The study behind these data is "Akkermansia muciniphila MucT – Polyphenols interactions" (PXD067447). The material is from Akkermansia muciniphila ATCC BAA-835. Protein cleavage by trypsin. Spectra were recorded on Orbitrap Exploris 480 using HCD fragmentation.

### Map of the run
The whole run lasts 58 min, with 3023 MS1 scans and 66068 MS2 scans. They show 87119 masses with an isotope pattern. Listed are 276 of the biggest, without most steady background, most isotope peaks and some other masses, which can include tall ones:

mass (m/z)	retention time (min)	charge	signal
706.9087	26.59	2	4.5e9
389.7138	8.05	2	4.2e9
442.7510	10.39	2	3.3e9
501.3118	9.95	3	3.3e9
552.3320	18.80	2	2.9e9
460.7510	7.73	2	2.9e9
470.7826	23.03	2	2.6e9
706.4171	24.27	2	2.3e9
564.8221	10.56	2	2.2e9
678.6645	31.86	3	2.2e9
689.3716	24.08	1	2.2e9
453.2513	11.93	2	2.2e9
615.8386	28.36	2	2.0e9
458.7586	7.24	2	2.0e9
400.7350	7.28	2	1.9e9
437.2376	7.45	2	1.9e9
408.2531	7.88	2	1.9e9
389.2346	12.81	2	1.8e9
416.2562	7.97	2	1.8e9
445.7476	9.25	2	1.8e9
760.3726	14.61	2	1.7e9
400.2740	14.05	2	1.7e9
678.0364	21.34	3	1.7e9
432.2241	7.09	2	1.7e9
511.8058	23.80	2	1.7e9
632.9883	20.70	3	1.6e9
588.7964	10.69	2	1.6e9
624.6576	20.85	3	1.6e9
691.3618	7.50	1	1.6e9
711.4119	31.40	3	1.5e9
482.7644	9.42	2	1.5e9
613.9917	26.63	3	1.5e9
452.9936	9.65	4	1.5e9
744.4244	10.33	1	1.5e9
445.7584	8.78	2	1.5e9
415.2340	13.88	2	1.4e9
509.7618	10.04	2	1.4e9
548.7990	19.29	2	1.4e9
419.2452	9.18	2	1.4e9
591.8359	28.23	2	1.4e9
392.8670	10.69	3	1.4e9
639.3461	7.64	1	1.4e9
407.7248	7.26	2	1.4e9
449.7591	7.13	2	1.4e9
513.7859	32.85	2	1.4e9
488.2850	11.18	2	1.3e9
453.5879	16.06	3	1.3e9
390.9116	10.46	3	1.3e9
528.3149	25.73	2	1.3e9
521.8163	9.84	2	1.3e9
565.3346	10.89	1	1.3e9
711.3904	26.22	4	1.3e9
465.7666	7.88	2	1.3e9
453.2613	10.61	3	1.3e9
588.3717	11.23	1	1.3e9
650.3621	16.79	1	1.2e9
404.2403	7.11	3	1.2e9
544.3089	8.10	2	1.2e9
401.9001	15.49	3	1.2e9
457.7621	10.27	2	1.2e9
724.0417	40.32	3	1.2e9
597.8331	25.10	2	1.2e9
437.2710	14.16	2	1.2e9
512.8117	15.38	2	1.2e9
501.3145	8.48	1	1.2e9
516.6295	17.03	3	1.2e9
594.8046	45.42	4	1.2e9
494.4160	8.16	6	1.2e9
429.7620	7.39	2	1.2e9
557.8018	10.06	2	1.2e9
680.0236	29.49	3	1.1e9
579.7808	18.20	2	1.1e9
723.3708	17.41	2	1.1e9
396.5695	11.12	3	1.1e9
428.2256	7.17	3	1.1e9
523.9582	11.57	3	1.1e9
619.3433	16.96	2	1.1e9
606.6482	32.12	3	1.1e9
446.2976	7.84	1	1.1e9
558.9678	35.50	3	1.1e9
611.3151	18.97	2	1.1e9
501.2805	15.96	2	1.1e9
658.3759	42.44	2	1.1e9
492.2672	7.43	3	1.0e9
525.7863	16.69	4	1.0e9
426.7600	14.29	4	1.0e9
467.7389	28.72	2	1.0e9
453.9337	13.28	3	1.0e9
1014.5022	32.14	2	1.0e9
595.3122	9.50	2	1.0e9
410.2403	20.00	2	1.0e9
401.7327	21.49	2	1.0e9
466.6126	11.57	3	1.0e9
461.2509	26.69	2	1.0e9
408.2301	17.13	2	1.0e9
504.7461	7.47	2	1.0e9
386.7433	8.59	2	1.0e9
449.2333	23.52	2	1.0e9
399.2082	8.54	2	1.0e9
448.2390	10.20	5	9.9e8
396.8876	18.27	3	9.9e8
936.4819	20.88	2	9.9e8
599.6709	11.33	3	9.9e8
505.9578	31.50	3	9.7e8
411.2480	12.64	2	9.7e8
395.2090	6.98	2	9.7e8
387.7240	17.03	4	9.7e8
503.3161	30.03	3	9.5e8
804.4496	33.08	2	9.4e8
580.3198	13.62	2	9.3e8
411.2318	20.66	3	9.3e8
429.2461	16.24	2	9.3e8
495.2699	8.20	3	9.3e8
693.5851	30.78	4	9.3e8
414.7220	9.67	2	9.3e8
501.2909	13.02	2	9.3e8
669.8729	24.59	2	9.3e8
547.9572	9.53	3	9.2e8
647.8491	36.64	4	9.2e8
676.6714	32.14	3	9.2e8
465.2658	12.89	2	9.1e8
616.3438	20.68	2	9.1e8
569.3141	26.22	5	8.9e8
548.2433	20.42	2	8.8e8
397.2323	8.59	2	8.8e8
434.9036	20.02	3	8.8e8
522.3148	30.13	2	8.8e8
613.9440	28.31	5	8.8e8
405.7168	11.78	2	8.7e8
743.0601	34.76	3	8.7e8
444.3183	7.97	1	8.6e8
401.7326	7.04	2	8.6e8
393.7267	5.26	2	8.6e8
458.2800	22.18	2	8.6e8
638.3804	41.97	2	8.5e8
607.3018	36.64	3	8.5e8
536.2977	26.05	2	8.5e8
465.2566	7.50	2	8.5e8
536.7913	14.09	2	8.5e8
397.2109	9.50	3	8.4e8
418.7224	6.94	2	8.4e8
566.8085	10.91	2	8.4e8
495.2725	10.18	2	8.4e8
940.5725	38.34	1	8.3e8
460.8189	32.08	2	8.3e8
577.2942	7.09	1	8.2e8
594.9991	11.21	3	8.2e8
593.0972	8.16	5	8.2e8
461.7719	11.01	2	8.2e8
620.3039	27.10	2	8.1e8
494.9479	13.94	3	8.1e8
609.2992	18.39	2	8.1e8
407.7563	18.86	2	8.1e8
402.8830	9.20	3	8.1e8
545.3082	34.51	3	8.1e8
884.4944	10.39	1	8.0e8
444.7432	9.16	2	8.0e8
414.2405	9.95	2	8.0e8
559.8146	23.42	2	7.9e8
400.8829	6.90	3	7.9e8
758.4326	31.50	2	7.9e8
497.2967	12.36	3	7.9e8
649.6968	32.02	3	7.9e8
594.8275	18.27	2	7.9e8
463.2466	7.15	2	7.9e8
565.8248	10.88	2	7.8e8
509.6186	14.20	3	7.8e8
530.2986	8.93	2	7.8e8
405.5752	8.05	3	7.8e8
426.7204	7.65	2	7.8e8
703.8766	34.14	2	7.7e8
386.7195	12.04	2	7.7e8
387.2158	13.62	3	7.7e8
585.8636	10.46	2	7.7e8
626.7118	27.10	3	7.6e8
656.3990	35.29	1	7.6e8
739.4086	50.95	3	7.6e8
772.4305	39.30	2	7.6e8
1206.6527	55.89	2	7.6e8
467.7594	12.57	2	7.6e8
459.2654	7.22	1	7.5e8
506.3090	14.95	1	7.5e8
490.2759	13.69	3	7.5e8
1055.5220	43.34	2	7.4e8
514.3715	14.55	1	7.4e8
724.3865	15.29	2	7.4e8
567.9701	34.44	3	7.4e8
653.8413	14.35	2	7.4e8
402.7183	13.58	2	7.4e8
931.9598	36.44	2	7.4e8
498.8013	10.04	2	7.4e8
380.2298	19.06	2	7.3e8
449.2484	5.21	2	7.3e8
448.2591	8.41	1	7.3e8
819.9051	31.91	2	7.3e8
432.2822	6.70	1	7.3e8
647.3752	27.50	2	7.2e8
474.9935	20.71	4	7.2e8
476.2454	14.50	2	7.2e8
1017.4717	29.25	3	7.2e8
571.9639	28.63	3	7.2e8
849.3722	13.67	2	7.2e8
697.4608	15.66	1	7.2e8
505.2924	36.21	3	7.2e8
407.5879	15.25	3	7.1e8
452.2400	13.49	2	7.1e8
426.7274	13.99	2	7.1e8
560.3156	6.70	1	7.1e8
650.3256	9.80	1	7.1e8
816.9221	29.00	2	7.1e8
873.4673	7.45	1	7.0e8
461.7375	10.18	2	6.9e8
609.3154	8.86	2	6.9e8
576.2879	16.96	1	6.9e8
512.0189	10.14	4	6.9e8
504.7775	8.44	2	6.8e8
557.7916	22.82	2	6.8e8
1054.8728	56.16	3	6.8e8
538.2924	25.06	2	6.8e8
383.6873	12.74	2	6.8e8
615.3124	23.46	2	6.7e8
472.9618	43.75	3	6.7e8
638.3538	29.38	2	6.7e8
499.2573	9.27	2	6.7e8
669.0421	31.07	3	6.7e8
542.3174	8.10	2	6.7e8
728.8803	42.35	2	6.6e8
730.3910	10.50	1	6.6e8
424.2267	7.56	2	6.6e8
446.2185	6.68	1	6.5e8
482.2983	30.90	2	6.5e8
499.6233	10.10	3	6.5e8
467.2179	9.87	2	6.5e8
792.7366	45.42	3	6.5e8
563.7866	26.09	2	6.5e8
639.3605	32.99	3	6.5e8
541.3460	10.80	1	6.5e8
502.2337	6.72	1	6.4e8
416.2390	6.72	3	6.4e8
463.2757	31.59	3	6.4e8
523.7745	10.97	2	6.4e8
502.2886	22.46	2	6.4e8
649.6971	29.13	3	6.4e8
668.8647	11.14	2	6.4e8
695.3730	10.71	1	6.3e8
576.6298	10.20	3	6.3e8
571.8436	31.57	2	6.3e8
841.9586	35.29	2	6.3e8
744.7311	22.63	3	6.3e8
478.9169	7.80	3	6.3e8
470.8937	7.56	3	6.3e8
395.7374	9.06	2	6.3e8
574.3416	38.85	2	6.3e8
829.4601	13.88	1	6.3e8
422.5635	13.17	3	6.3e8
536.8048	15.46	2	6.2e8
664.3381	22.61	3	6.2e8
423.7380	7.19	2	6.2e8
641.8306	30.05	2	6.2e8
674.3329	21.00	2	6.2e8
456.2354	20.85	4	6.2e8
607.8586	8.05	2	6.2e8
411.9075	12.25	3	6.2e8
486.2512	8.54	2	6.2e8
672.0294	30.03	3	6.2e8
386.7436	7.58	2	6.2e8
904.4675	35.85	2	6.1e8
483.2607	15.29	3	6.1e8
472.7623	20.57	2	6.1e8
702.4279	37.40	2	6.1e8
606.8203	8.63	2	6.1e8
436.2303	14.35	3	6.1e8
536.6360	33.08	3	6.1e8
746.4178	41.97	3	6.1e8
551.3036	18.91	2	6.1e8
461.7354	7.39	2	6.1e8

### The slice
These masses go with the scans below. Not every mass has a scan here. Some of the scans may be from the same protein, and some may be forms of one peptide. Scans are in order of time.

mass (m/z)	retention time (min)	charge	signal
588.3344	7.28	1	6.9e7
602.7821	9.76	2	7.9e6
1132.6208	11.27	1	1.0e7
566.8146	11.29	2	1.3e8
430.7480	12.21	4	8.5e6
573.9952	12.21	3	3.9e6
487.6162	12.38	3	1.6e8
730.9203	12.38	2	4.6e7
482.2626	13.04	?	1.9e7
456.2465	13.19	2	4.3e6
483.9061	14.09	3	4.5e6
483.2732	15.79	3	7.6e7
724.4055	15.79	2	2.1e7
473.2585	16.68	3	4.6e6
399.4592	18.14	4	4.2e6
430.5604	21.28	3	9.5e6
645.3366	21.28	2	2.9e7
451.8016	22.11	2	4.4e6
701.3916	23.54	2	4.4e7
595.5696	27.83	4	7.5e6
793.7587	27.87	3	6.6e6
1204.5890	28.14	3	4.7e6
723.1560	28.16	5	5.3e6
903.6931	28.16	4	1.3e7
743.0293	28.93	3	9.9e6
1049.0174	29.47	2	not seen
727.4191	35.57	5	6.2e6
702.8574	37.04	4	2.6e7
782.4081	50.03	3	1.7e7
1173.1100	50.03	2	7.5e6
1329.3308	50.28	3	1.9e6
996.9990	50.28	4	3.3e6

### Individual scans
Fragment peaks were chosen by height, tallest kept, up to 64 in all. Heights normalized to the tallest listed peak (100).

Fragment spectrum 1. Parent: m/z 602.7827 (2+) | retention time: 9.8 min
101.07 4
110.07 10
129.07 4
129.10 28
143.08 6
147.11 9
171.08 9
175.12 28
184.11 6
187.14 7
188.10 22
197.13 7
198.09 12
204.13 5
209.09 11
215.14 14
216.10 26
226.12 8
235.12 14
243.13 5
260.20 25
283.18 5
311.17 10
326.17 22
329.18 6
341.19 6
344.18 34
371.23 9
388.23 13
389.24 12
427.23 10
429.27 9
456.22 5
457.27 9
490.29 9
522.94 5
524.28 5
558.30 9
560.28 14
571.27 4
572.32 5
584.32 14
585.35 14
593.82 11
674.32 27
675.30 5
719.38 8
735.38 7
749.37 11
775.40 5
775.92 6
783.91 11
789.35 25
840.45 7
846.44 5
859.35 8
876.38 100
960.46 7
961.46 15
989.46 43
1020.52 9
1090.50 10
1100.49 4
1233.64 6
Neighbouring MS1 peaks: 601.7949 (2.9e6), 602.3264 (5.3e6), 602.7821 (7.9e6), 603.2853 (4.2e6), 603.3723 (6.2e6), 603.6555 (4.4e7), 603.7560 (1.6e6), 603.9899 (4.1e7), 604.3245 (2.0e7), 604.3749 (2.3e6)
Assignments: y8+ 876.38 | y9+ 989.46 | y1+ 175.12 | y6+ 674.32 | b2+ 216.10 | y7+ 789.35 | a2+ 188.10 | int. TL 215.14 | y5+ 560.28 | y3+ 388.23 | b2-H2O+ 198.09 | b3-H2O+ 311.17 | y10+ 1090.50 | y8-NH3+ 859.35 | int. TL-CO 187.14 | int. TL-H2O 197.13 | b3+ 329.18
Candidate: NTLSDNGDVNR (99%)
Protein: Nucleotidyltransferase (CXU09_07540, A0A2N8IJL4)
Likely interfering peptide: NKPHVNVGTIGHVDHGK (3+, m/z 603.66): y1+ 147.11 | y2+ 204.13 | y3+ 341.19 | y4+ 456.22 | y7+ 749.37 | y10+ 1020.52 | y12+ 1233.64

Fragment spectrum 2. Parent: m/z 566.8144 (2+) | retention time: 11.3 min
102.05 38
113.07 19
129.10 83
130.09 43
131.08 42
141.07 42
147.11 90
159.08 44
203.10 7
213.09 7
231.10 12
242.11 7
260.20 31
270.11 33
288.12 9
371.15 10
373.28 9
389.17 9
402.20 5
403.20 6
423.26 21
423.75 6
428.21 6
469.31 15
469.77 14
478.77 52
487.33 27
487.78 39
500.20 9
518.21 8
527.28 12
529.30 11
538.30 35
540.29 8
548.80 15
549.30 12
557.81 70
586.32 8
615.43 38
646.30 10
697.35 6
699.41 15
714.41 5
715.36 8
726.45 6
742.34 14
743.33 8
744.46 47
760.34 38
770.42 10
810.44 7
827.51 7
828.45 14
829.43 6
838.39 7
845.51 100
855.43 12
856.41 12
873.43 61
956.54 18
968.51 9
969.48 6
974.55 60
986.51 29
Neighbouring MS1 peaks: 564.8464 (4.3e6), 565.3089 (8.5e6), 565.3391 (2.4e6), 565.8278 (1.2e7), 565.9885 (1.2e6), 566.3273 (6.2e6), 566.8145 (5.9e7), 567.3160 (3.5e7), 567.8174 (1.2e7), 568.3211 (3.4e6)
Assignments: y7+ 845.51 | y1+ 147.11 | y1-H2O+ 129.10 | p-H2O++ 557.81 | b8+ 873.43 | y8+ 974.55 | y8-H2O++ 478.77 | y6+ 744.46 | b2+ 159.08 | y1-NH3+ 130.09 | a2+ 131.08 | b2-H2O+ 141.07 | y8++ 487.78 | imm. E 102.05 | b7+ 760.34 | y9++ 538.30 | b3-H2O+ 270.11 | y2+ 260.20 | b9+ 986.51 | y4+ 487.33 | y7++ 423.26 | y8-H2O+ 956.54 | y4-H2O+ 469.31 | b7-H2O+ 742.34 | b8-NH3+ 856.41 | int. TE 231.10 | y9-H2O++ 529.30 | b4-H2O+ 371.15 | b6+ 646.30 | b5-H2O+ 500.20 | b9-H2O+ 968.51 | b3+ 288.12 | b4+ 389.17 | y3+ 373.28 | b5+ 518.21 | int. TE-CO 203.10 | int. TE-H2O 213.09 | b8-H2O++ 428.21 | y6-H2O+ 726.45 | b9-NH3+ 969.48
Candidate: GTETEKNLLK (99%)
Protein: Rubrerythrin (Amuc_2072, B2UPB0)

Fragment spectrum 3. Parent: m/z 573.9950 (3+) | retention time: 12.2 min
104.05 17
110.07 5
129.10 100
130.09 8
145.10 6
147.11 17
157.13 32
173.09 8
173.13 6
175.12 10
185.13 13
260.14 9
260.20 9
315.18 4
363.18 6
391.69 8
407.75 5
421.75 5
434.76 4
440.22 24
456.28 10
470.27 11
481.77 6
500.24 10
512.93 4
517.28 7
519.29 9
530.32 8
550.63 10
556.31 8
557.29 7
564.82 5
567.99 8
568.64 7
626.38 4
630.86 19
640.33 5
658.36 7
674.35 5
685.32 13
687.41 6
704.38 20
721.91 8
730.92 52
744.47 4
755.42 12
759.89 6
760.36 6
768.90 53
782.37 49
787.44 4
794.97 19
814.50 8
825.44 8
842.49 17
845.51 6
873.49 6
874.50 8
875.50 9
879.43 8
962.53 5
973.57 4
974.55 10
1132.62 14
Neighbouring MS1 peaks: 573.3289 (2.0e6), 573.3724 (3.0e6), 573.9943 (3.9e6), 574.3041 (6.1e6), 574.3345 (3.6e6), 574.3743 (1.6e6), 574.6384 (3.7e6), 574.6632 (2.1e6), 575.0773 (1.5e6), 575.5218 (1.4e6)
Against scan 2, this peptide measures about 587.35 Da heavier. Recurring here: scan 2's y1+, y2+, y6+, y7+ and y8+.
Assignments: y1-H2O+ 129.10 | y13++ 730.92 | y11++ 630.86 | y14++ 794.97 | y1+ 147.11 | imm. M 104.05 | y10+ 1132.62 | y8+ 974.55 | y2+ 260.20 | b2+ 260.14 | y1-NH3+ 130.09 | y14+++ 530.32 | y13-H2O++ 721.91 | p-H2O+++ 567.99 | y7+ 845.51 | y12++ 687.41 | b12++ 674.35 | b14++ 787.44 | y6+ 744.47
Candidate: MKSIKGTETEKNLLK (99%)
Protein: Rubrerythrin (Amuc_2072, B2UPB0)
Likely interfering peptide: ALEKRPFPPGQHGMR (3+, m/z 574.30): y1+ 175.12 | b2+ 185.13 | y3+ 363.18 | y4+ 500.24 | y6+ 685.32 | y7+ 782.37 | b7+ 842.49 | y8+ 879.43

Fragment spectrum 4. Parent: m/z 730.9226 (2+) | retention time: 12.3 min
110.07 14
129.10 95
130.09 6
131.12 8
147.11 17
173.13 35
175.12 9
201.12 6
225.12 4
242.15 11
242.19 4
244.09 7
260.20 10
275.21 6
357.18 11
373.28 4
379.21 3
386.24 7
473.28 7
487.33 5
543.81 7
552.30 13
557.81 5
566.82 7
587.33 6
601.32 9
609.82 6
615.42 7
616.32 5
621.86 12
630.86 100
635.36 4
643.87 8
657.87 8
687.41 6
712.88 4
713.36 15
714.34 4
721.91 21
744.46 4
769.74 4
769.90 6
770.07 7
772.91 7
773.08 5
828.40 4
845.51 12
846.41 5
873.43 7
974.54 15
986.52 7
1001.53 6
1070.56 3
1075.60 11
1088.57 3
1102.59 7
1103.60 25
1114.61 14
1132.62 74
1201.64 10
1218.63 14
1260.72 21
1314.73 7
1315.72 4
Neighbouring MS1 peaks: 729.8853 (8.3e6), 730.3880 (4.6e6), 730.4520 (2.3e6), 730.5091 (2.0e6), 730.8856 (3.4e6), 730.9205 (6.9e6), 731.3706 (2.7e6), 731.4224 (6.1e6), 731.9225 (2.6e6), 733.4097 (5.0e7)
Against scan 3, this peptide measures about 259.13 Da lighter. Shared peaks include scan 3's y1+, y2+, y6+, y7+, y8+, y10+, y11++ and y12++. Moved by the same mass, divided by the ion's charge: that scan's b14++ to 657.87 (b12++ here).
Assignments: y11++ 630.86 | y1-H2O+ 129.10 | y10+ 1132.62 | a2+ 173.13 | y11+ 1260.72 | p-H2O++ 721.91 | y1+ 147.11 | y8+ 974.54 | y10-H2O+ 1114.61 | y11-H2O++ 621.86 | y7+ 845.51 | y9+ 1075.60 | y2+ 260.20 | b11+ 1201.64 | b11++ 601.32 | b12++ 657.87 | b12+ 1314.73 | y5+ 615.42 | b4+ 386.24 | y10++ 566.82 | b2+ 201.12 | y12++ 687.41 | y1-NH3+ 130.09 | b6+ 616.32 | b8+ 846.41 | y10-H2O++ 557.81 | y6+ 744.46 | y2-H2O+ 242.19 | y3+ 373.28 | b8-H2O+ 828.40 | b10+ 1088.57 | b10-H2O+ 1070.56
Candidate: SIKGTETEKNLLK (99%)
Protein: Rubrerythrin (Amuc_2072, B2UPB0)

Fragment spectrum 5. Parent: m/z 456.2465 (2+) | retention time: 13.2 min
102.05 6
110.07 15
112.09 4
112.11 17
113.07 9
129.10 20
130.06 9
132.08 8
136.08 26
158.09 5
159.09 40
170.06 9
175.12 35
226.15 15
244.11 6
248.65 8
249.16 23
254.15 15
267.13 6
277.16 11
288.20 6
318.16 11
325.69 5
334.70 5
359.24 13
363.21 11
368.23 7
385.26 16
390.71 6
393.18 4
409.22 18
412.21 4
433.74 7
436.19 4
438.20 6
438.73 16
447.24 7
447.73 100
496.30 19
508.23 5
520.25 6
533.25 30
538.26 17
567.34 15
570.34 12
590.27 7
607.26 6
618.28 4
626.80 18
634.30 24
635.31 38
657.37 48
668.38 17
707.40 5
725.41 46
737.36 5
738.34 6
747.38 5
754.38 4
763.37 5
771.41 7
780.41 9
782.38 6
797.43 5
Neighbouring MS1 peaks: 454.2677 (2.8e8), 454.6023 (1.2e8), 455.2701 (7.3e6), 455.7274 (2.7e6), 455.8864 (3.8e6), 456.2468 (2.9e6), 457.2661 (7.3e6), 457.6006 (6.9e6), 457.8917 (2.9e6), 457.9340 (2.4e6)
Assignments: p-NH3++ 447.73 | y7+ 725.41 | imm. W 159.09 | y1+ 175.12 | y4+ 496.30 | y6+ 668.38 | imm. H 110.07 | y5+ 567.34 | y3+ 359.24 | y7++ 363.21 | y4++ 248.65 | p-H2O++ 447.24 | b2+ 244.11 | y2+ 288.20 | y6-H2O++ 325.69 | y1-NH3+ 158.09 | y6++ 334.70 | y7-H2O+ 707.40 | imm. R-NH3 112.09
Candidate: WGTAHALR (99%)
Protein: Nucleotidyltransferase (CXU09_07540, A0A2N8IJL4)

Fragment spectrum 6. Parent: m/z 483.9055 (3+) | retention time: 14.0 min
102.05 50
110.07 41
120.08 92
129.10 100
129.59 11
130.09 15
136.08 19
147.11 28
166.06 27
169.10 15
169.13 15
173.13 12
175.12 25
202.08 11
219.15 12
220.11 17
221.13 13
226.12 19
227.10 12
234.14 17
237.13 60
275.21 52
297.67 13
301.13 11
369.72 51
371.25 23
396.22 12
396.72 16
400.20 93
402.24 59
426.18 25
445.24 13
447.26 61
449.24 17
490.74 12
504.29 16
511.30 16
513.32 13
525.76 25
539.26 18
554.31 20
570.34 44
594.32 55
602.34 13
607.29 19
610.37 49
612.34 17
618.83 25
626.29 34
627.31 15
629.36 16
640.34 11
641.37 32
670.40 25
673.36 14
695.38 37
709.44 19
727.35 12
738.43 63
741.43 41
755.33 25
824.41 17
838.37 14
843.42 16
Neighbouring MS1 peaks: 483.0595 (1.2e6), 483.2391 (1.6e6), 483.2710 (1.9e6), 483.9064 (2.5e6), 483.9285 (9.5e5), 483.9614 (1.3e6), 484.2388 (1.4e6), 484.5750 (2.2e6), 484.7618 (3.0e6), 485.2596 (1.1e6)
Assignments: y1-H2O+ 129.10 | b3+ 400.20 | imm. F 120.08 | y4+ 447.26 | b2+ 237.13 | y5+ 594.32 | y2+ 275.21 | imm. E 102.05 | imm. H 110.07 | y6+ 695.38 | y1+ 147.11 | y9++ 525.76 | b6+ 755.33 | y10++ 607.29 | imm. Y 136.08 | y7+ 824.41 | y1-NH3+ 130.09 | b7-H2O+ 838.37 | y5++ 297.67 | y2-NH3++ 129.59
Candidate: VHYPEETFGDKK (99%)
Protein: tRNA pseudouridine synthase A (truA, B2UNB6)
Likely interfering peptide: NDPAGPLGAR (2+, m/z 484.25): y1+ 175.12 | y5+ 513.32 | y6+ 570.34 | y7+ 641.37 | y8+ 738.43

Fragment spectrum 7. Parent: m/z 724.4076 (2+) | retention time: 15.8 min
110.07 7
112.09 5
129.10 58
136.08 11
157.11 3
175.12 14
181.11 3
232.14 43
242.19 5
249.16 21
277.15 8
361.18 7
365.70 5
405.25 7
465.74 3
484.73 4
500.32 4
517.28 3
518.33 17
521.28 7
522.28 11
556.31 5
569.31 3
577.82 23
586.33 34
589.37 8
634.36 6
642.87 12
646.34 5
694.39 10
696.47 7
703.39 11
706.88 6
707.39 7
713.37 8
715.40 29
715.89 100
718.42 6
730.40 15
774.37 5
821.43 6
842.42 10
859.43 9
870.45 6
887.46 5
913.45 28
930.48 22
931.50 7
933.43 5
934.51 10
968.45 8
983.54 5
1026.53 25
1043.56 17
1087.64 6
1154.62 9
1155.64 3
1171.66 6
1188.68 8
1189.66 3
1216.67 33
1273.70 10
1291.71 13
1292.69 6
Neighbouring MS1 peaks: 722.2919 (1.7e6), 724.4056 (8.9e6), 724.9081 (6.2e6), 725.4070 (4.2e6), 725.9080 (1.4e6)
Assignments: p-NH3++ 715.89 | y2+ 232.14 | y10++ 586.33 | b10+ 1216.67 | p-H2O++ 715.40 | y8-NH3+ 913.45 | y9-NH3+ 1026.53 | y10-NH3++ 577.82 | y8+ 930.48 | a2+ 249.16 | y9+ 1043.56 | b4+ 518.33 | y6+ 730.40 | y1+ 175.12 | y11++ 642.87 | imm. Y 136.08 | y9++ 522.28 | b11+ 1273.70 | y7-NH3+ 842.42 | y7+ 859.43 | y10-NH3+ 1154.62 | a10+ 1188.68 | b5+ 589.37 | b2+ 277.15 | y6-NH3+ 713.37 | y3+ 361.18 | b3+ 405.25 | y11-NH3++ 634.36 | b6+ 718.42 | b9+ 1087.64 | y10+ 1171.66 | int. LK 242.19 | y6++ 365.70 | imm. R-NH3 112.09 | b4-H2O+ 500.32 | y8++ 465.74 | y4+ 517.28 | y1-H2O+ 157.11
Candidate: YLKLAENVREGR (99%)
Protein: Rubrerythrin (Amuc_2072, B2UPB0)

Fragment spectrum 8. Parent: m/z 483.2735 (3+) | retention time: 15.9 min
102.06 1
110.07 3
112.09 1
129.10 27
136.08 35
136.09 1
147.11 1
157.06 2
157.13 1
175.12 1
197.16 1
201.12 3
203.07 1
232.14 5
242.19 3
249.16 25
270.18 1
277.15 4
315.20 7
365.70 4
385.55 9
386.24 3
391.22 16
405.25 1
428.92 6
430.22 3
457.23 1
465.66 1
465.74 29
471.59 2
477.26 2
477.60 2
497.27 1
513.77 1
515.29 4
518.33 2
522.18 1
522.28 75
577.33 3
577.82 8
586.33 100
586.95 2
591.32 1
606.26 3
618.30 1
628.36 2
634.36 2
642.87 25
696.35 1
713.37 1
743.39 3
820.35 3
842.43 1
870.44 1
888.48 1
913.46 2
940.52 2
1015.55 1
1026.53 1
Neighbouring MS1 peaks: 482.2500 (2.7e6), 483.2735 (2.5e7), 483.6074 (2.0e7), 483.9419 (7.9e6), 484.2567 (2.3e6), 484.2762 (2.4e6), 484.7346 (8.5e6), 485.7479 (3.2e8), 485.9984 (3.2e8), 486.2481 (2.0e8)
The same neutral mass as scan 7, in a different charge state and at about the same time. The peaks in common include that scan's b4+, y1+, y2+, y6++, y8++, y9++, y10++ and y11++.
Assignments: y10++ 586.33 | y9++ 522.28 | imm. Y 136.08 | y8++ 465.74 | a2+ 249.16 | y11++ 642.87 | y10+++ 391.22 | y10-NH3++ 577.82 | y11+++ 428.92 | y2+ 232.14 | y6++ 365.70 | b2+ 277.15 | int. LK 242.19 | y7++ 430.22 | y10-H2O++ 577.33 | b4+ 518.33 | y11-NH3++ 634.36 | p-NH3+++ 477.60 | p-H2O+++ 477.26 | y1+ 175.12 | y6-NH3+ 713.37 | y9-NH3+ 1026.53 | imm. E 102.06 | imm. R-NH3 112.09 | y9-NH3++ 513.77 | b3+ 405.25 | y8-NH3++ 457.23
Candidate: YLKLAENVREGR (99%)
Protein: Rubrerythrin (Amuc_2072, B2UPB0)
Likely interfering peptide: SDCKTAVDLEAPAK (3+, m/z 483.24): y1+ 147.11 | b2+ 203.07 | y3+ 315.20 | y4+ 386.24 | y5+ 515.29 | b6+ 606.26 | y6+ 628.36 | y7+ 743.39 | b8+ 820.35

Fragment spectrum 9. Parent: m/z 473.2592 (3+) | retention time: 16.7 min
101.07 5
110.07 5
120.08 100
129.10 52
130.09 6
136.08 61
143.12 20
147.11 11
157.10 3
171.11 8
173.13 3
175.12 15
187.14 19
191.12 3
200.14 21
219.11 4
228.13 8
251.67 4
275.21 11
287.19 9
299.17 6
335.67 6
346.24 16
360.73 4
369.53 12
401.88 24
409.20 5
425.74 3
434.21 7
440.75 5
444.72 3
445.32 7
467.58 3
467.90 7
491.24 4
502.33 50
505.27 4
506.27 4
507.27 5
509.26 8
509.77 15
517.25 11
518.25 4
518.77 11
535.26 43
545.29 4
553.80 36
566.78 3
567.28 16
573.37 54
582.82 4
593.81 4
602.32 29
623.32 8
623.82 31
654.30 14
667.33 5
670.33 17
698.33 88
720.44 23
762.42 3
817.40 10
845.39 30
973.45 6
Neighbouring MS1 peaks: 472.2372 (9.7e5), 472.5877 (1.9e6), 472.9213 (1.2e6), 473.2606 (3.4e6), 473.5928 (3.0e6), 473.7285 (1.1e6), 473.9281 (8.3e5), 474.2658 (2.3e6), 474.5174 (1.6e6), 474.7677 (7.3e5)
Assignments: imm. F 120.08 | b5+ 698.33 | imm. Y 136.08 | y6+ 573.37 | y1-H2O+ 129.10 | y5+ 502.33 | b4+ 535.26 | b6+ 845.39 | y7+ 720.44 | int. AK 200.14 | int. VA-CO 143.12 | a5+ 670.33 | y3+ 346.24 | y2+ 275.21 | y1+ 147.11 | b4-H2O+ 517.25 | a6+ 817.40 | y6++ 287.19 | int. AGV 228.13 | int. VA 171.11 | b3+ 434.21 | y4+ 445.32 | b8+ 973.45 | y1-NH3+ 130.09 | int. AGVA 299.17 | a4+ 507.27 | y7++ 360.73 | int. FA 219.11 | y5++ 251.67 | int. FA-CO 191.12 | int. GV 157.10
Candidate: NRYTYFAGVAKK (99%)
Protein: Rubrerythrin (Amuc_2072, B2UPB0)

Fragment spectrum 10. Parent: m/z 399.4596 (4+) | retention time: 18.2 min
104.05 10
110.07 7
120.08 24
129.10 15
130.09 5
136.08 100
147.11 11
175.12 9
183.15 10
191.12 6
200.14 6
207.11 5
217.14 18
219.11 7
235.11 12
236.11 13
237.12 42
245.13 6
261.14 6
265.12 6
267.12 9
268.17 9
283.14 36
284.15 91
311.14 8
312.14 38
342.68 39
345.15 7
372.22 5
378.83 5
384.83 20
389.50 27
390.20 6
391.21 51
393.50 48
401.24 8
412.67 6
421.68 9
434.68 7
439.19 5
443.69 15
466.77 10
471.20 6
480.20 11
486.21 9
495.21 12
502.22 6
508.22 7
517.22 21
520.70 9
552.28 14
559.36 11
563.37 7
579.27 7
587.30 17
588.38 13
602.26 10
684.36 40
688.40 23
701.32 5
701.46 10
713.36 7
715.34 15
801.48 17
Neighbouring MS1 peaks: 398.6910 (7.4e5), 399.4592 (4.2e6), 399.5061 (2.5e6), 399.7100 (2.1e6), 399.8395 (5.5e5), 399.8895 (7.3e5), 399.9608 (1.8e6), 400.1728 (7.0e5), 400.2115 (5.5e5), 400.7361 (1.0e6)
Assignments: imm. Y 136.08 | y7++ 391.21 | y6+ 684.36 | y6++ 342.68 | imm. F 120.08 | y5+ 587.30 | b6+ 715.34 | b5+ 552.28 | y1+ 175.12 | imm. H 110.07 | y7+++ 261.14 | int. THAE 439.19
Candidate: ITHAEYVPPGFHAR (90%)
Protein: tRNA pseudouridine synthase A (truA, B2UNB6)

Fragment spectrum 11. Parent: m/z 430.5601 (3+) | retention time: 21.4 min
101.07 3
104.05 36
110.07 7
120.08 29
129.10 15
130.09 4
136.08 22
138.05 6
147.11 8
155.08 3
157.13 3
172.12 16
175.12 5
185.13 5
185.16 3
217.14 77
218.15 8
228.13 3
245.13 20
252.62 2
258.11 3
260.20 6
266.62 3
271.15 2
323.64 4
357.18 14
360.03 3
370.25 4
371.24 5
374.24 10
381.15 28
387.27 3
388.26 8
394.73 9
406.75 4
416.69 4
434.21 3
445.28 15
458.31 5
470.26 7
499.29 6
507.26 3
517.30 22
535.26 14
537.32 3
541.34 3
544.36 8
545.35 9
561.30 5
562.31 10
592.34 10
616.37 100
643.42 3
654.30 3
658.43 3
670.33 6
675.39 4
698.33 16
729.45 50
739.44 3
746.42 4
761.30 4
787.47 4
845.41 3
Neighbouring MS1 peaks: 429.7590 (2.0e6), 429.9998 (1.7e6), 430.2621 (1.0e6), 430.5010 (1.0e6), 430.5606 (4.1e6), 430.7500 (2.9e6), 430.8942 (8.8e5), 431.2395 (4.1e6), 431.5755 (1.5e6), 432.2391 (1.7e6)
Compared with scan 9, the neutral mass is about 128.10 Da lighter. Recurring here: that scan's b3+, b4+, b5+ and y1+. Moved by the same mass: scan 9's y3+ to 218.15 (y2+ here), y5+ to 374.24 (y4+ here), y6+ to 445.28 (y5+ here), y7+ to 592.34 (y6+ here).
Assignments: imm. F 120.08 | imm. Y 136.08 | b5+ 698.33 | y5+ 445.28 | y1-H2O+ 129.10 | b4+ 535.26 | y6+ 592.34 | y4+ 374.24 | y2+ 218.15 | y1+ 147.11 | a5+ 670.33 | y1-NH3+ 130.09 | int. AGV 228.13 | b3+ 434.21 | a4+ 507.26 | b2+ 271.15
Candidate: NRYTYFAGVAK (99%)
Protein: Rubrerythrin (Amuc_2072, B2UPB0)

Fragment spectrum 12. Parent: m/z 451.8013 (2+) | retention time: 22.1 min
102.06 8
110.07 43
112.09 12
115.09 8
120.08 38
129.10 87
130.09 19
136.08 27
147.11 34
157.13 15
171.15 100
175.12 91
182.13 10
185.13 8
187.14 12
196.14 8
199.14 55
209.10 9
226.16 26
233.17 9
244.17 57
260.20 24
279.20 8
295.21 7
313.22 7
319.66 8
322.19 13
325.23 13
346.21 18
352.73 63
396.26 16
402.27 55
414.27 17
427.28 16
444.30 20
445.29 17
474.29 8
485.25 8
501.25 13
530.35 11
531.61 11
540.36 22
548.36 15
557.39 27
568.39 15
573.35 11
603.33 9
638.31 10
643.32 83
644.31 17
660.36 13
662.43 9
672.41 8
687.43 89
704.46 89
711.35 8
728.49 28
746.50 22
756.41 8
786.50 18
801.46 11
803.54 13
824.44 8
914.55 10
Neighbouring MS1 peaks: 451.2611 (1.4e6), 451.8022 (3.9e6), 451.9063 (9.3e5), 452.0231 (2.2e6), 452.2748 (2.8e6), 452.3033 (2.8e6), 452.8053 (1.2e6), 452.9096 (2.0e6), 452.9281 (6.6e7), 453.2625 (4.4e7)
Assignments: a2+ 171.15 | y1+ 175.12 | y5-NH3+ 687.43 | y5+ 704.46 | y5++ 352.73 | b2+ 199.14 | y6++ 402.27 | imm. F 120.08 | b6+ 728.49 | y4+ 557.39 | y4-NH3+ 540.36 | y3+ 444.30 | b3+ 346.21 | y6-NH3+ 786.50 | y3-NH3+ 427.28 | imm. R-NH3 112.09 | int. FIIR 530.35 | y4++ 279.20
Candidate: VVFIIRR (99%)
Protein: Nucleotidyltransferase (CXU09_07540, A0A2N8IJL4)

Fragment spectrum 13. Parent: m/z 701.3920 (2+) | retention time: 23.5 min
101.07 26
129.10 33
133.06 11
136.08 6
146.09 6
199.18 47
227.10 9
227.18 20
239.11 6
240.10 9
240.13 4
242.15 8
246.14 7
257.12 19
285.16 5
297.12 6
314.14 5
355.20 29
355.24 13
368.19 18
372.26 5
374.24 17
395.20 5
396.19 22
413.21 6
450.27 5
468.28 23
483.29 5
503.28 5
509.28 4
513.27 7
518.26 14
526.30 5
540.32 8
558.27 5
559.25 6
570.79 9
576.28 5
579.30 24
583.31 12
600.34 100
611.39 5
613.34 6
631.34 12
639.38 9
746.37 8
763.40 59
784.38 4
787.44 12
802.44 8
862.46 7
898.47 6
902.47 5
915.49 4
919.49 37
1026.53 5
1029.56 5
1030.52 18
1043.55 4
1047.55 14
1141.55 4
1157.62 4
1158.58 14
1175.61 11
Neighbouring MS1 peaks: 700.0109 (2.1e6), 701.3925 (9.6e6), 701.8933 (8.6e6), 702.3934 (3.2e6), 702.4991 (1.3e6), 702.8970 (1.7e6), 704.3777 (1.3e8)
Assignments: y5+ 600.34 | y6+ 763.40 | a2+ 199.18 | y8+ 919.49 | int. PEK 355.20 | imm. Q 101.07 | y10-H2O++ 579.30 | int. PEKL 468.28 | b2+ 227.18 | int. QQ 257.12 | y9-NH3+ 1030.52 | y3+ 374.24 | int. YPEK 518.26 | y9+ 1047.55 | y10-NH3+ 1158.58 | b3+ 355.24 | y5-NH3+ 583.31 | y1+ 133.06 | y10+ 1175.61 | b6+ 639.38 | int. PE 227.10 | int. IQ 242.15 | b5+ 540.32 | b7+ 802.44 | y6-NH3+ 746.37 | y2+ 246.14 | y7+ 862.46 | int. QQGV 413.21 | imm. Y 136.08 | y8-NH3+ 902.47 | b4+ 483.29 | int. QGV 285.16 | a6+ 611.39 | y4+ 503.28 | int. QQG 314.14
Candidate: LIQQGVYPEKLN (99%)
Protein: Nucleotidyltransferase (CXU09_07540, A0A2N8IJL4)

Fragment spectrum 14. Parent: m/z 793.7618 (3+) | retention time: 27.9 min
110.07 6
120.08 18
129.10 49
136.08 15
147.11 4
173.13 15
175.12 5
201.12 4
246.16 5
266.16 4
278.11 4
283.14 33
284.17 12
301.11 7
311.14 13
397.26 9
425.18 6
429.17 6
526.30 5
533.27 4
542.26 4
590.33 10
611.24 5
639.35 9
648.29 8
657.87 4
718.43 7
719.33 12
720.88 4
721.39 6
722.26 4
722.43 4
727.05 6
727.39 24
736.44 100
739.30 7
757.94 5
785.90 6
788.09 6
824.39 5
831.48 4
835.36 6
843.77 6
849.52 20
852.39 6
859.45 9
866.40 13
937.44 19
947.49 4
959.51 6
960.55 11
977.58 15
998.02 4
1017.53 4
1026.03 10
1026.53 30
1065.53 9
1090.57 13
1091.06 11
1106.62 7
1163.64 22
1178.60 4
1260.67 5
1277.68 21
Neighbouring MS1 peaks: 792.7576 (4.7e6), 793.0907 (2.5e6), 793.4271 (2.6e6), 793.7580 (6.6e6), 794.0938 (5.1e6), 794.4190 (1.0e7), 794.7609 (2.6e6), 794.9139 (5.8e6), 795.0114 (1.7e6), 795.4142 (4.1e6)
Against scan 4, this peptide measures about 918.43 Da heavier. Recurring here: scan 4's b2+ and b12++. Moved by the same mass, divided by the ion's charge: scan 4's y1+ to 1065.53 (y10+ here), y10++ to 1026.03 (y19++ here).
Assignments: y9+ 937.44 | imm. F 120.08 | a2+ 173.13 | y8+ 866.40 | y7+ 719.33 | y19++ 1026.03 | y10+ 1065.53 | y6+ 648.29 | p-NH3+++ 788.09 | y20+++ 727.05 | b18++ 959.51 | y2+ 246.16 | y1+ 175.12 | y10++ 533.27 | y11+ 1178.60 | b2+ 201.12 | b12++ 657.87
Candidate: SIKGTETEKNLLKAFAGESEAR (90%)
Protein: Rubrerythrin (Amuc_2072, B2UPB0)
Likely interfering peptide: FYNGEQIPLELHK (2+, m/z 794.42): y1+ 147.11 | y2+ 284.17 | b2+ 311.14 | y3+ 397.26 | b3+ 425.18 | y4+ 526.30 | b5+ 611.24 | y6+ 736.44 | b6+ 739.30 | y7+ 849.52 | b7+ 852.39 | y8+ 977.58 | y9+ 1106.62 | y10+ 1163.64 | y11+ 1277.68

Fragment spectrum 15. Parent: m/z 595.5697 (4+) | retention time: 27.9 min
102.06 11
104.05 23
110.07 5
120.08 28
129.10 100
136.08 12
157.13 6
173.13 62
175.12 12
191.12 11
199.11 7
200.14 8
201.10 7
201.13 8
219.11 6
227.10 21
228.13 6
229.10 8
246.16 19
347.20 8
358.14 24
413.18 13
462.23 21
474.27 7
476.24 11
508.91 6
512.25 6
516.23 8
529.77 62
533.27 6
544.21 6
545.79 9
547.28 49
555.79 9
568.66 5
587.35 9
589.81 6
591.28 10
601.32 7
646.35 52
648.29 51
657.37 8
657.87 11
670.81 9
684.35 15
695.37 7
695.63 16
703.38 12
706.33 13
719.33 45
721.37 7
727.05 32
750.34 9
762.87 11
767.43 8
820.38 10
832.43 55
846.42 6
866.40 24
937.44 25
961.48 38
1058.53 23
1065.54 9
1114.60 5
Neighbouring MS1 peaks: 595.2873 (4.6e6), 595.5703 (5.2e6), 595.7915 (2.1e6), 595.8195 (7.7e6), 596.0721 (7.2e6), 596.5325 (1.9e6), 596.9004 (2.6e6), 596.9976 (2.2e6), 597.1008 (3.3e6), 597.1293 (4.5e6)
The same neutral mass as scan 14, in a different charge state and at about the same time. Shared peaks include that scan's y2+, y6+, y7+, y8+, y9+, y10+, y10++ and y20+++.
Assignments: a2+ 173.13 | y12++ 646.35 | y6+ 648.29 | y7+ 719.33 | y20+++ 727.05 | imm. F 120.08 | y9+ 937.44 | y8+ 866.40 | y4+ 462.23 | y2+ 246.16 | y19+++ 684.35 | y1+ 175.12 | y13++ 703.38 | imm. E 102.06 | b12++ 657.87 | int. AF-CO 191.12 | y5+ 591.28 | y10+ 1065.54 | b2+ 201.13 | int. KA 200.14 | y14++ 767.43 | b11++ 601.32 | int. NL 228.13 | y10++ 533.27 | y11++ 589.81 | int. AF 219.11 | b8+ 846.42
Candidate: SIKGTETEKNLLKAFAGESEAR (99%)
Protein: Rubrerythrin (Amuc_2072, B2UPB0)

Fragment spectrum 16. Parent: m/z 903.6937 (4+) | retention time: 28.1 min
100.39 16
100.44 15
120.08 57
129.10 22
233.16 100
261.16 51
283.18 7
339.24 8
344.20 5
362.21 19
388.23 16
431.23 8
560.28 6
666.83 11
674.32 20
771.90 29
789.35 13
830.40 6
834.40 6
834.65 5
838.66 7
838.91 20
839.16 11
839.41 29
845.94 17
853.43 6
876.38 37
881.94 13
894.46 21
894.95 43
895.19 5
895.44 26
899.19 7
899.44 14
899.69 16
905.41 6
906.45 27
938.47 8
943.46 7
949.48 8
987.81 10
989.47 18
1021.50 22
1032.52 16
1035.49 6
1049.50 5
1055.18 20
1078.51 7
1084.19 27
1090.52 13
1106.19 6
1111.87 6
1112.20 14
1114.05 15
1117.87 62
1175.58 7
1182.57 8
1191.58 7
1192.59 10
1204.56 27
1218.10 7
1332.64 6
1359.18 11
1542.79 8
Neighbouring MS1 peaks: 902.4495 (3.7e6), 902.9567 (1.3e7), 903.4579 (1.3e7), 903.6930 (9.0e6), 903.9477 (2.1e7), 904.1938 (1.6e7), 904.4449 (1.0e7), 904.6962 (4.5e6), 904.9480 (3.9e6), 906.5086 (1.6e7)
Relative to scan 1, this peptide measures about 2407.19 Da heavier. Recurring here: that scan's y3+, y5+, y6+, y7+, y8+, y9+ and y10+.
Assignments: a2+ 233.16 | y31+++ 1117.87 | imm. F 120.08 | b2+ 261.16 | y8+ 876.38 | y31++++ 13C3 839.41 | y14++ 771.90 | y30+++ 1084.19 | y11+ 1204.56 | y25+++ 906.45 | y28+++ 1021.50 | y6+ 674.32 | y31++++ 13C 838.91 | y29+++ 1055.18 | b3+ 362.21 | y9+ 989.47 | y19++ 1032.52 | p-NH3++++ 13C 899.69 | y3+ 388.23 | y20++ 1114.05 | p-NH3++++ 899.44 | y10+ 1090.52 | y16++ 881.94 | y7+ 789.35 | y25++ 1359.18 | y12++ 666.83 | y31++++ 13C2 839.16 | y27+++ 987.81 | y26+++ 949.48 | b4-H2O+ 431.23 | y17++ 938.47 | y14+ 1542.79 | int. PLK 339.24 | y21++ 1182.57 | y31++++ 838.66 | p-H2O++++ 899.19 | y22++ 1218.10 | int. PGK 283.18 | y5+ 560.28 | b19++ 1035.49 | y12+ 1332.64 | y15++ 853.43 | b3-H2O+ 344.20
Candidate: FLTSTTDEPGKAHYGMIGYPLKNTLSDNGDVNR (99%)
Protein: Nucleotidyltransferase (CXU09_07540, A0A2N8IJL4)

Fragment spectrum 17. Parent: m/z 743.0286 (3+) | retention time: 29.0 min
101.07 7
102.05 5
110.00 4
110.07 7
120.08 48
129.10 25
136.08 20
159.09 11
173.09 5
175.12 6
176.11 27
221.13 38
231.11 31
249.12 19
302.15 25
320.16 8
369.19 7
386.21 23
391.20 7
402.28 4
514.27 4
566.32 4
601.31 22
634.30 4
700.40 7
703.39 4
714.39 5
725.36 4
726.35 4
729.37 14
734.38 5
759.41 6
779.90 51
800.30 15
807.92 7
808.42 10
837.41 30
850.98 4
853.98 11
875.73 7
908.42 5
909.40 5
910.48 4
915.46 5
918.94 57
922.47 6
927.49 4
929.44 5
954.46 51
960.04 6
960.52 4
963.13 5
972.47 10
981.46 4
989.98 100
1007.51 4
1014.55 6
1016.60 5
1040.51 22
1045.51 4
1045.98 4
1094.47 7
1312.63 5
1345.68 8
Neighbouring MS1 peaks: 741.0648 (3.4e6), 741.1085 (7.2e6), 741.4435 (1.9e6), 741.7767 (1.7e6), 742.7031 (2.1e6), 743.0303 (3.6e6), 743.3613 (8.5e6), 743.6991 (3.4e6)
Assignments: y18++ 989.98 | y16++ 918.94 | y14++ 779.90 | y17++ 954.46 | imm. F 120.08 | a2+ 221.13 | b2-H2O+ 231.11 | y15++ 837.41 | b3-H2O+ 302.15 | y4+ 386.21 | y19++ 1040.51 | y6+ 601.31 | imm. Y 136.08 | b2+ 249.12 | y7+ 729.37 | imm. W 159.09 | y9+ 972.47 | b3+ 320.16 | y12+ 1345.68 | imm. Q 101.07 | y4-NH3+ 369.19 | b4+ 391.20 | y1+ 175.12 | int. TA 173.09 | b12+ 1312.63 | y18-NH3++ 981.46 | y5+ 514.27
Candidate: FTAAYDGRPYLGWQSQPGGR (99%)
Protein: tRNA pseudouridine synthase A (truA, B2UNB6)

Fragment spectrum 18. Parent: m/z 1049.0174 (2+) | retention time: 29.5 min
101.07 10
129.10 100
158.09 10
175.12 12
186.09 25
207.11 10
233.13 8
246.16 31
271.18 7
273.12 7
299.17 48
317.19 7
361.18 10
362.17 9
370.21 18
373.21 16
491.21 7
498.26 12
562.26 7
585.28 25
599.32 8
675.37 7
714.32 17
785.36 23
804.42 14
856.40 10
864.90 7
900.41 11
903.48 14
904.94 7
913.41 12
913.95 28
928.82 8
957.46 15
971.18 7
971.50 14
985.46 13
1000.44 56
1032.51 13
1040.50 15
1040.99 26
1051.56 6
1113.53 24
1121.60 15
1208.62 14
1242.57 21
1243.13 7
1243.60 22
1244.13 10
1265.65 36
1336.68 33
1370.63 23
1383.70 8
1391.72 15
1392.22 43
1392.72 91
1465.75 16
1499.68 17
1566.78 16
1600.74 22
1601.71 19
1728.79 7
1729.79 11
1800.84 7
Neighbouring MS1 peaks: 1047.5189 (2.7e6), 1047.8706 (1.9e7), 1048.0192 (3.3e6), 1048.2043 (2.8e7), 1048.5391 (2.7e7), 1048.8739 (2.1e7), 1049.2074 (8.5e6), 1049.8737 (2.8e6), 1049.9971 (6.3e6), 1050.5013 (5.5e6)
Assignments: nothing assigned
Candidate: no peptide assigned

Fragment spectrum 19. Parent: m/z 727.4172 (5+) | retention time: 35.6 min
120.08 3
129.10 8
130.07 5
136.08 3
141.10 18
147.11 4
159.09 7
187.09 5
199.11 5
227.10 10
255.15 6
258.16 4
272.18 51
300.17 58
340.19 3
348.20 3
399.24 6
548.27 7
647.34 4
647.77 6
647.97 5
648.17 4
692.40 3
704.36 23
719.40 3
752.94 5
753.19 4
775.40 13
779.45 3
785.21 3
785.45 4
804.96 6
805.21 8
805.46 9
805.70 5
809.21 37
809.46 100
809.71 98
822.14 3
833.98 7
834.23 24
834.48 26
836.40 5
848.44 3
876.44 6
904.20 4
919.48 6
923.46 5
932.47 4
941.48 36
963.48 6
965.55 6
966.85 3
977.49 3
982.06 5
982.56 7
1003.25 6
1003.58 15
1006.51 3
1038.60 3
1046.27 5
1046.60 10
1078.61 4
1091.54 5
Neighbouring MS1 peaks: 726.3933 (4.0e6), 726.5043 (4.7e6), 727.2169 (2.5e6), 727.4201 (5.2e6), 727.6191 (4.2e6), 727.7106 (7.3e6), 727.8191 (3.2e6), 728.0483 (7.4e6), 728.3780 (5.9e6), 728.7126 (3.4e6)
Assignments: nothing assigned
Candidate: no reliable match
Several fragments fit a peptide of similar m/z: WIPIHWGSLGASTAGVSDAQK (3+, m/z 727.71): y1+ 147.11 | b2+ 300.17 | y5+ 548.27 | y6+ 647.34 | y7+ 704.36 | y8+ 775.40 | y9+ 876.44 | y10+ 963.48 | b8+ 977.49 | y12+ 1091.54

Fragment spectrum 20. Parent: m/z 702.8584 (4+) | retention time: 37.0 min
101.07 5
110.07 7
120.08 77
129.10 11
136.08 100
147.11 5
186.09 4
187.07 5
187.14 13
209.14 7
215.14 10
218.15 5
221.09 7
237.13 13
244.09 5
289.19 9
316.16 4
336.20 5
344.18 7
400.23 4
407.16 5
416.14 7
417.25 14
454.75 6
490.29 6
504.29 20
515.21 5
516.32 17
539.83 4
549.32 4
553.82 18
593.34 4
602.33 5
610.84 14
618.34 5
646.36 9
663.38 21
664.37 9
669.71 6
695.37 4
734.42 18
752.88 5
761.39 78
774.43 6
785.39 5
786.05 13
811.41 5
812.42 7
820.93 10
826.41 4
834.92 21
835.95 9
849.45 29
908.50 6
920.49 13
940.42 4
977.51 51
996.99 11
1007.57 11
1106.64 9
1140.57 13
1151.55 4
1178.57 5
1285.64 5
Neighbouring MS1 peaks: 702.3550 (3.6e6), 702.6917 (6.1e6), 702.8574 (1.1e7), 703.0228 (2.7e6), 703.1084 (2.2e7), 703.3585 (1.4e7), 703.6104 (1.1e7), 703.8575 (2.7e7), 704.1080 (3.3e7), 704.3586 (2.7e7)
Assignments: imm. Y 136.08 | b14++ 761.39 | imm. F 120.08 | y10+ 977.51 | y8+ 849.45 | b15++ 834.92 | y6+ 663.38 | b9++ 504.29 | b10++ 553.82 | y7+ 734.42 | y5+ 516.32 | b11++ 610.84 | y4+ 417.25 | y9+ 920.49 | b2+ 237.13 | y11+ 1140.57 | y1-H2O+ 129.10 | b9+ 1007.57 | y3+ 289.19 | b10+ 1106.64 | b12++ 646.36 | a2+ 209.14 | int. NADD 416.14 | imm. H 110.07 | int. YG 221.09 | b8++ 454.75 | b8+ 908.50 | int. GAD 244.09 | y1+ 147.11 | int. YGAD 407.16 | imm. Q 101.07 | b14-NH3++ 752.88 | y2+ 218.15 | b3+ 336.20 | int. AD 187.07 | b11-NH3++ 602.33 | b13-NH3++ 695.37 | b15-NH3++ 826.41 | int. NA 186.09 | int. PFA 316.16 | b5+ 593.34
Candidate: HVVKEPFAVVNADDFYGADAFVQAAK (99%)
Protein: Nucleotidyltransferase (CXU09_07540, A0A2N8IJL4)
Likely interfering peptide: TLEIPADAKGNQFYLDFDGVMSRPK (4+, m/z 703.86): b2+ 215.14 | b3+ 344.18 | y5+ 618.34 | y7+ 774.43 | y10+ 1151.55

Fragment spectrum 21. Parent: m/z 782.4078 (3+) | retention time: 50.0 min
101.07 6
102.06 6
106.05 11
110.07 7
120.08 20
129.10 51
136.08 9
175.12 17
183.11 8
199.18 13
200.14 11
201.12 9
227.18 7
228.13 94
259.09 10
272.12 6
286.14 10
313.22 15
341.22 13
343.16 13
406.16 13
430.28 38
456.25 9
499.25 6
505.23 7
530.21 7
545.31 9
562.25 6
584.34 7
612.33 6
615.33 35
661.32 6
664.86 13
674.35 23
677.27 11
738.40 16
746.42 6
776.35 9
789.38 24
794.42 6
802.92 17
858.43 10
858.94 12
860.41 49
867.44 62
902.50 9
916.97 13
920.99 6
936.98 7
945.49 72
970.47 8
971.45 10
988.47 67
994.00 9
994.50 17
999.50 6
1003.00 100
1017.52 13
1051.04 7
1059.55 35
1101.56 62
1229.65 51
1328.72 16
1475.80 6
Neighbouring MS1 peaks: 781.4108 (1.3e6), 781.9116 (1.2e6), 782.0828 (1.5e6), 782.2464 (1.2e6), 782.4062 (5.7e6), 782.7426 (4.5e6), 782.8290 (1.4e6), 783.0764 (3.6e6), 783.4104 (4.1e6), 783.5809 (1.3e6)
Assignments: y18++ 1003.00 | b3+ 228.13 | y17++ 945.49 | y9+ 988.47 | y10+ 1101.56 | y15++ 867.44 | y11+ 1229.65 | y8+ 860.41 | y4+ 430.28 | y19++ 1059.55 | y11++ 615.33 | y7+ 789.38 | y6+ 674.35 | imm. F 120.08 | y14++ 802.92 | y18-H2O++ 13C 994.50 | y1+ 175.12 | y12+ 1328.72 | y13++ 738.40 | a4+ 313.22 | int. EEF 406.16 | b4+ 341.22 | int. LL-CO 199.18 | y16++ 916.97 | y12++ 664.86 | y15-H2O++ 13C 858.94 | a3+ 200.14 | y15-H2O++ 858.43 | y9-NH3+ 971.45 | int. EE 259.09 | int. LDG 286.14 | y5+ 545.31 | y18-H2O++ 994.00 | b5+ 456.25 | a7+ 584.34 | int. LL 227.18 | y19-NH3++ 1051.04 | int. VEEF 505.23 | imm. Q 101.07 | int. DGV 272.12 | imm. E 102.06 | b7+ 612.33 | y13+ 1475.80
Candidate: GGLLDGVEEFVKIQADEDGVVR (99%)
Protein: Nucleotidyltransferase (CXU09_07540, A0A2N8IJL4)

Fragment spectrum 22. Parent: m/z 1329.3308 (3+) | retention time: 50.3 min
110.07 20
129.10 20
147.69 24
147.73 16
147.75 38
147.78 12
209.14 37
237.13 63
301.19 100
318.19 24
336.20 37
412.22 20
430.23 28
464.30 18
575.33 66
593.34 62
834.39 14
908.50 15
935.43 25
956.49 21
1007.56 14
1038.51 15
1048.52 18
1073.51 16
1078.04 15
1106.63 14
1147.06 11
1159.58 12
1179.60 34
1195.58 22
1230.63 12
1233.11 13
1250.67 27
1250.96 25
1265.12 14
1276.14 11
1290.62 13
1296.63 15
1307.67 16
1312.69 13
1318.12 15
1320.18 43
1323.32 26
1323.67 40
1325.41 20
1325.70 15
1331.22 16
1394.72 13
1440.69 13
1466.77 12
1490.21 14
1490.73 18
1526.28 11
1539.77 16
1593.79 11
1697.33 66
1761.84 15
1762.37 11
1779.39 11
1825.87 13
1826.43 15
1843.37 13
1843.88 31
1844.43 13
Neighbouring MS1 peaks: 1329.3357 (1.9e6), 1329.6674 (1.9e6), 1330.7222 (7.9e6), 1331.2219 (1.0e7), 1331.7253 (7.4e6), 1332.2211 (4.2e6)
Relative to scan 20, the neutral mass is about 1177.57 Da heavier. Shared peaks include scan 20's b2+, b3+, b5+, b8+, b9+ and b10+.
Assignments: y3+ 301.19 | y32++ 1697.33 | b5-H2O+ 575.33 | b2+ 237.13 | b5+ 593.34 | y12+ 1323.67 | b3+ 336.20 | a2+ 209.14 | b34++ 13C 1843.88 | y4+ 430.23 | p-H2O+++ 1323.32 | y9+ 935.43 | b3-H2O+ 318.19 | y11+ 1195.58 | y18++ 956.49 | y1-H2O+ 129.10 | imm. H 110.07 | y4-H2O+ 412.22 | b4+ 464.30 | y10+ 1048.52 | b20++ 1073.51 | y21++ 1078.04 | y33++ 1761.84 | b24++ 1296.63 | b8+ 908.50 | b9+ 1007.56 | y28++ 1490.21 | b10+ 1106.63 | y8+ 834.39 | y23++ 1233.11 | y27++ 1440.69 | y34++ 1825.87 | y13+ 1394.72 | y24++ 1290.62 | b34++ 1843.37 | y22++ 1159.58 | b21++ 1147.06 | b28++ 1526.28
Candidate: HVVKEPFAVVNADDFYGADAFVQ[Deamidated]AAKFLTSTTDEPGK (80%); alternatively none of these (20%)
Protein: Nucleotidyltransferase (CXU09_07540, A0A2N8IJL4), if the peptide is right

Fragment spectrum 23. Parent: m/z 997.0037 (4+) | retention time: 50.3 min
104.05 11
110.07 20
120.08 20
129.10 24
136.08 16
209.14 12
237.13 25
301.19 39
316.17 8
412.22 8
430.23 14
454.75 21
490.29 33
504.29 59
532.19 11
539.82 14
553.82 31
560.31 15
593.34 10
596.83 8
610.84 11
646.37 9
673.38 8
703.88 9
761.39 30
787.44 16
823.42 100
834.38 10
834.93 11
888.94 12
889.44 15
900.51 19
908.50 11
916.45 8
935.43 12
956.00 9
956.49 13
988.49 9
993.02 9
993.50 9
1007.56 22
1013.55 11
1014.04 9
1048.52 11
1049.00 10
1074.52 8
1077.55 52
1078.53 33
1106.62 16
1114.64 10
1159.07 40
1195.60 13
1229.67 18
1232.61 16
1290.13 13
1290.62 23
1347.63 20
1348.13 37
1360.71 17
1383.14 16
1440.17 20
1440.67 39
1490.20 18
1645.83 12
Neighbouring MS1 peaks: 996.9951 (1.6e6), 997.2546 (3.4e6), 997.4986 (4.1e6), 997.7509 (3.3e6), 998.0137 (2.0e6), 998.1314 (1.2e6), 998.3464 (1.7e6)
Relative to scan 20, this peptide measures about 1176.58 Da heavier. Recurring here: that scan's b8++, b9+, b9++, b10++, b11++, b12++, b14++ and b15++.
Assignments: b9++ 504.29 | y21++ 1077.55 | y22++ 1159.07 | y3+ 301.19 | y27++ 13C 1440.67 | y25++ 13C 1348.13 | b10++ 553.82 | b14++ 761.39 | b2+ 237.13 | y1-H2O+ 129.10 | y24++ 13C 1290.62 | b9+ 1007.56 | b8++ 454.75 | y25++ 1347.63 | imm. F 120.08 | y27++ 1440.17 | imm. H 110.07 | imm. Y 136.08 | y23++ 1232.61 | y26++ 1383.14 | y4+ 430.23 | y24++ 1290.13 | y18++ 13C 956.49 | y11+ 1195.60 | y9+ 935.43 | a2+ 209.14 | b15++ 834.93 | b8+ 908.50 | y10+ 1048.52 | b11++ 610.84 | b5+ 593.34 | y8+ 834.38 | b12++ 646.37 | b13++ 703.88 | y18++ 956.00 | int. PFA 316.17 | b6-NH3+ 673.38 | y4-H2O+ 412.22 | b16++ 916.45
Candidate: HVVKEPFAVVNADDFYGADAFVQAAKFLTSTTDEPGK (99%)
Protein: Nucleotidyltransferase (CXU09_07540, A0A2N8IJL4)
Likely interfering peptide: ESMPGMMDTILNLGLNEK (2+, m/z 996.98): y5+ 560.31 | y7+ 787.44 | y8+ 900.51 | y10+ 1114.64 | y11+ 1229.67 | y12+ 1360.71 | y15+ 1645.83

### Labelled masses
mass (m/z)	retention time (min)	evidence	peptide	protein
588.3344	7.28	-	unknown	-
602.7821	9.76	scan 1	NTLSDNGDVNR	Nucleotidyltransferase (A0A2N8IJL4)
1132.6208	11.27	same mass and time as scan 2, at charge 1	GTETEKNLLK	Rubrerythrin (B2UPB0)
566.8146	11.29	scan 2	GTETEKNLLK	Rubrerythrin (B2UPB0)
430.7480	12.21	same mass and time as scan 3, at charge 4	MKSIKGTETEKNLLK	Rubrerythrin (B2UPB0)
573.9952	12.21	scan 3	MKSIKGTETEKNLLK	Rubrerythrin (B2UPB0)
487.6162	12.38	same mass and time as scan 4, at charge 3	SIKGTETEKNLLK	Rubrerythrin (B2UPB0)
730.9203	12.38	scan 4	SIKGTETEKNLLK	Rubrerythrin (B2UPB0)
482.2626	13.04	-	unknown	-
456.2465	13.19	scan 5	WGTAHALR	Nucleotidyltransferase (A0A2N8IJL4)
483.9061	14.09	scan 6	VHYPEETFGDKK	truA
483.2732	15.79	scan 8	YLKLAENVREGR	Rubrerythrin (B2UPB0)
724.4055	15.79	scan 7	YLKLAENVREGR	Rubrerythrin (B2UPB0)
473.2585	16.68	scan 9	NRYTYFAGVAKK	Rubrerythrin (B2UPB0)
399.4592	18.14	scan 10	ITHAEYVPPGFHAR	truA
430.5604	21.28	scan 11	NRYTYFAGVAK	Rubrerythrin (B2UPB0)
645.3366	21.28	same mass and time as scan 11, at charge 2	NRYTYFAGVAK	Rubrerythrin (B2UPB0)
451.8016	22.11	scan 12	VVFIIRR	Nucleotidyltransferase (A0A2N8IJL4)
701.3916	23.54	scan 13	LIQQGVYPEKLN	Nucleotidyltransferase (A0A2N8IJL4)
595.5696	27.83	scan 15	SIKGTETEKNLLKAFAGESEAR	Rubrerythrin (B2UPB0)
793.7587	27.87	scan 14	SIKGTETEKNLLKAFAGESEAR	Rubrerythrin (B2UPB0)
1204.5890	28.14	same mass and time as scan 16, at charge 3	FLTSTTDEPGKAHYGMIGYPLKNTLSDNGDVNR	Nucleotidyltransferase (A0A2N8IJL4)
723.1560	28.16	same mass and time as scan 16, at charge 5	FLTSTTDEPGKAHYGMIGYPLKNTLSDNGDVNR	Nucleotidyltransferase (A0A2N8IJL4)
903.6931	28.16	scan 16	FLTSTTDEPGKAHYGMIGYPLKNTLSDNGDVNR	Nucleotidyltransferase (A0A2N8IJL4)
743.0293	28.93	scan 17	FTAAYDGRPYLGWQSQPGGR	truA
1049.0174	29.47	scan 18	unknown	-
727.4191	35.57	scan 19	unknown	-
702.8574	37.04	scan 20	HVVKEPFAVVNADDFYGADAFVQAAK	Nucleotidyltransferase (A0A2N8IJL4)
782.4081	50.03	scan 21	GGLLDGVEEFVKIQADEDGVVR	Nucleotidyltransferase (A0A2N8IJL4)
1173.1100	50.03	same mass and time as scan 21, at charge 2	GGLLDGVEEFVKIQADEDGVVR	Nucleotidyltransferase (A0A2N8IJL4)
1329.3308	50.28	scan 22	HVVKEPFAVVNADDFYGADAFVQ[Deamidated]AAKFLTSTTDEPGK (uncertain)	Nucleotidyltransferase (A0A2N8IJL4), if the peptide is right
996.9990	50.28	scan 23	HVVKEPFAVVNADDFYGADAFVQAAKFLTSTTDEPGK	Nucleotidyltransferase (A0A2N8IJL4)

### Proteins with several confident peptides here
- Scans 1, 5, 12, 13, 16, 20, 21 and 23: 8 peptides of Nucleotidyltransferase (CXU09_07540, A0A2N8IJL4). These scans cover residues 48-54, 98-105, 109-167, 174-195 and 291-302 of its 302 residues. Scan 22 may belong here too.
- Scans 2, 3, 4, 7, 8, 9, 11, 14 and 15: 7 peptides of Rubrerythrin (Amuc_2072, B2UPB0). These scans cover residues 1-36 and 135-146 of its 191 residues.
- Scans 6, 10 and 17: 3 peptides of tRNA pseudouridine synthase A (truA, B2UNB6). These scans cover residues 6-25, 91-104 and 251-262 of its 265 residues.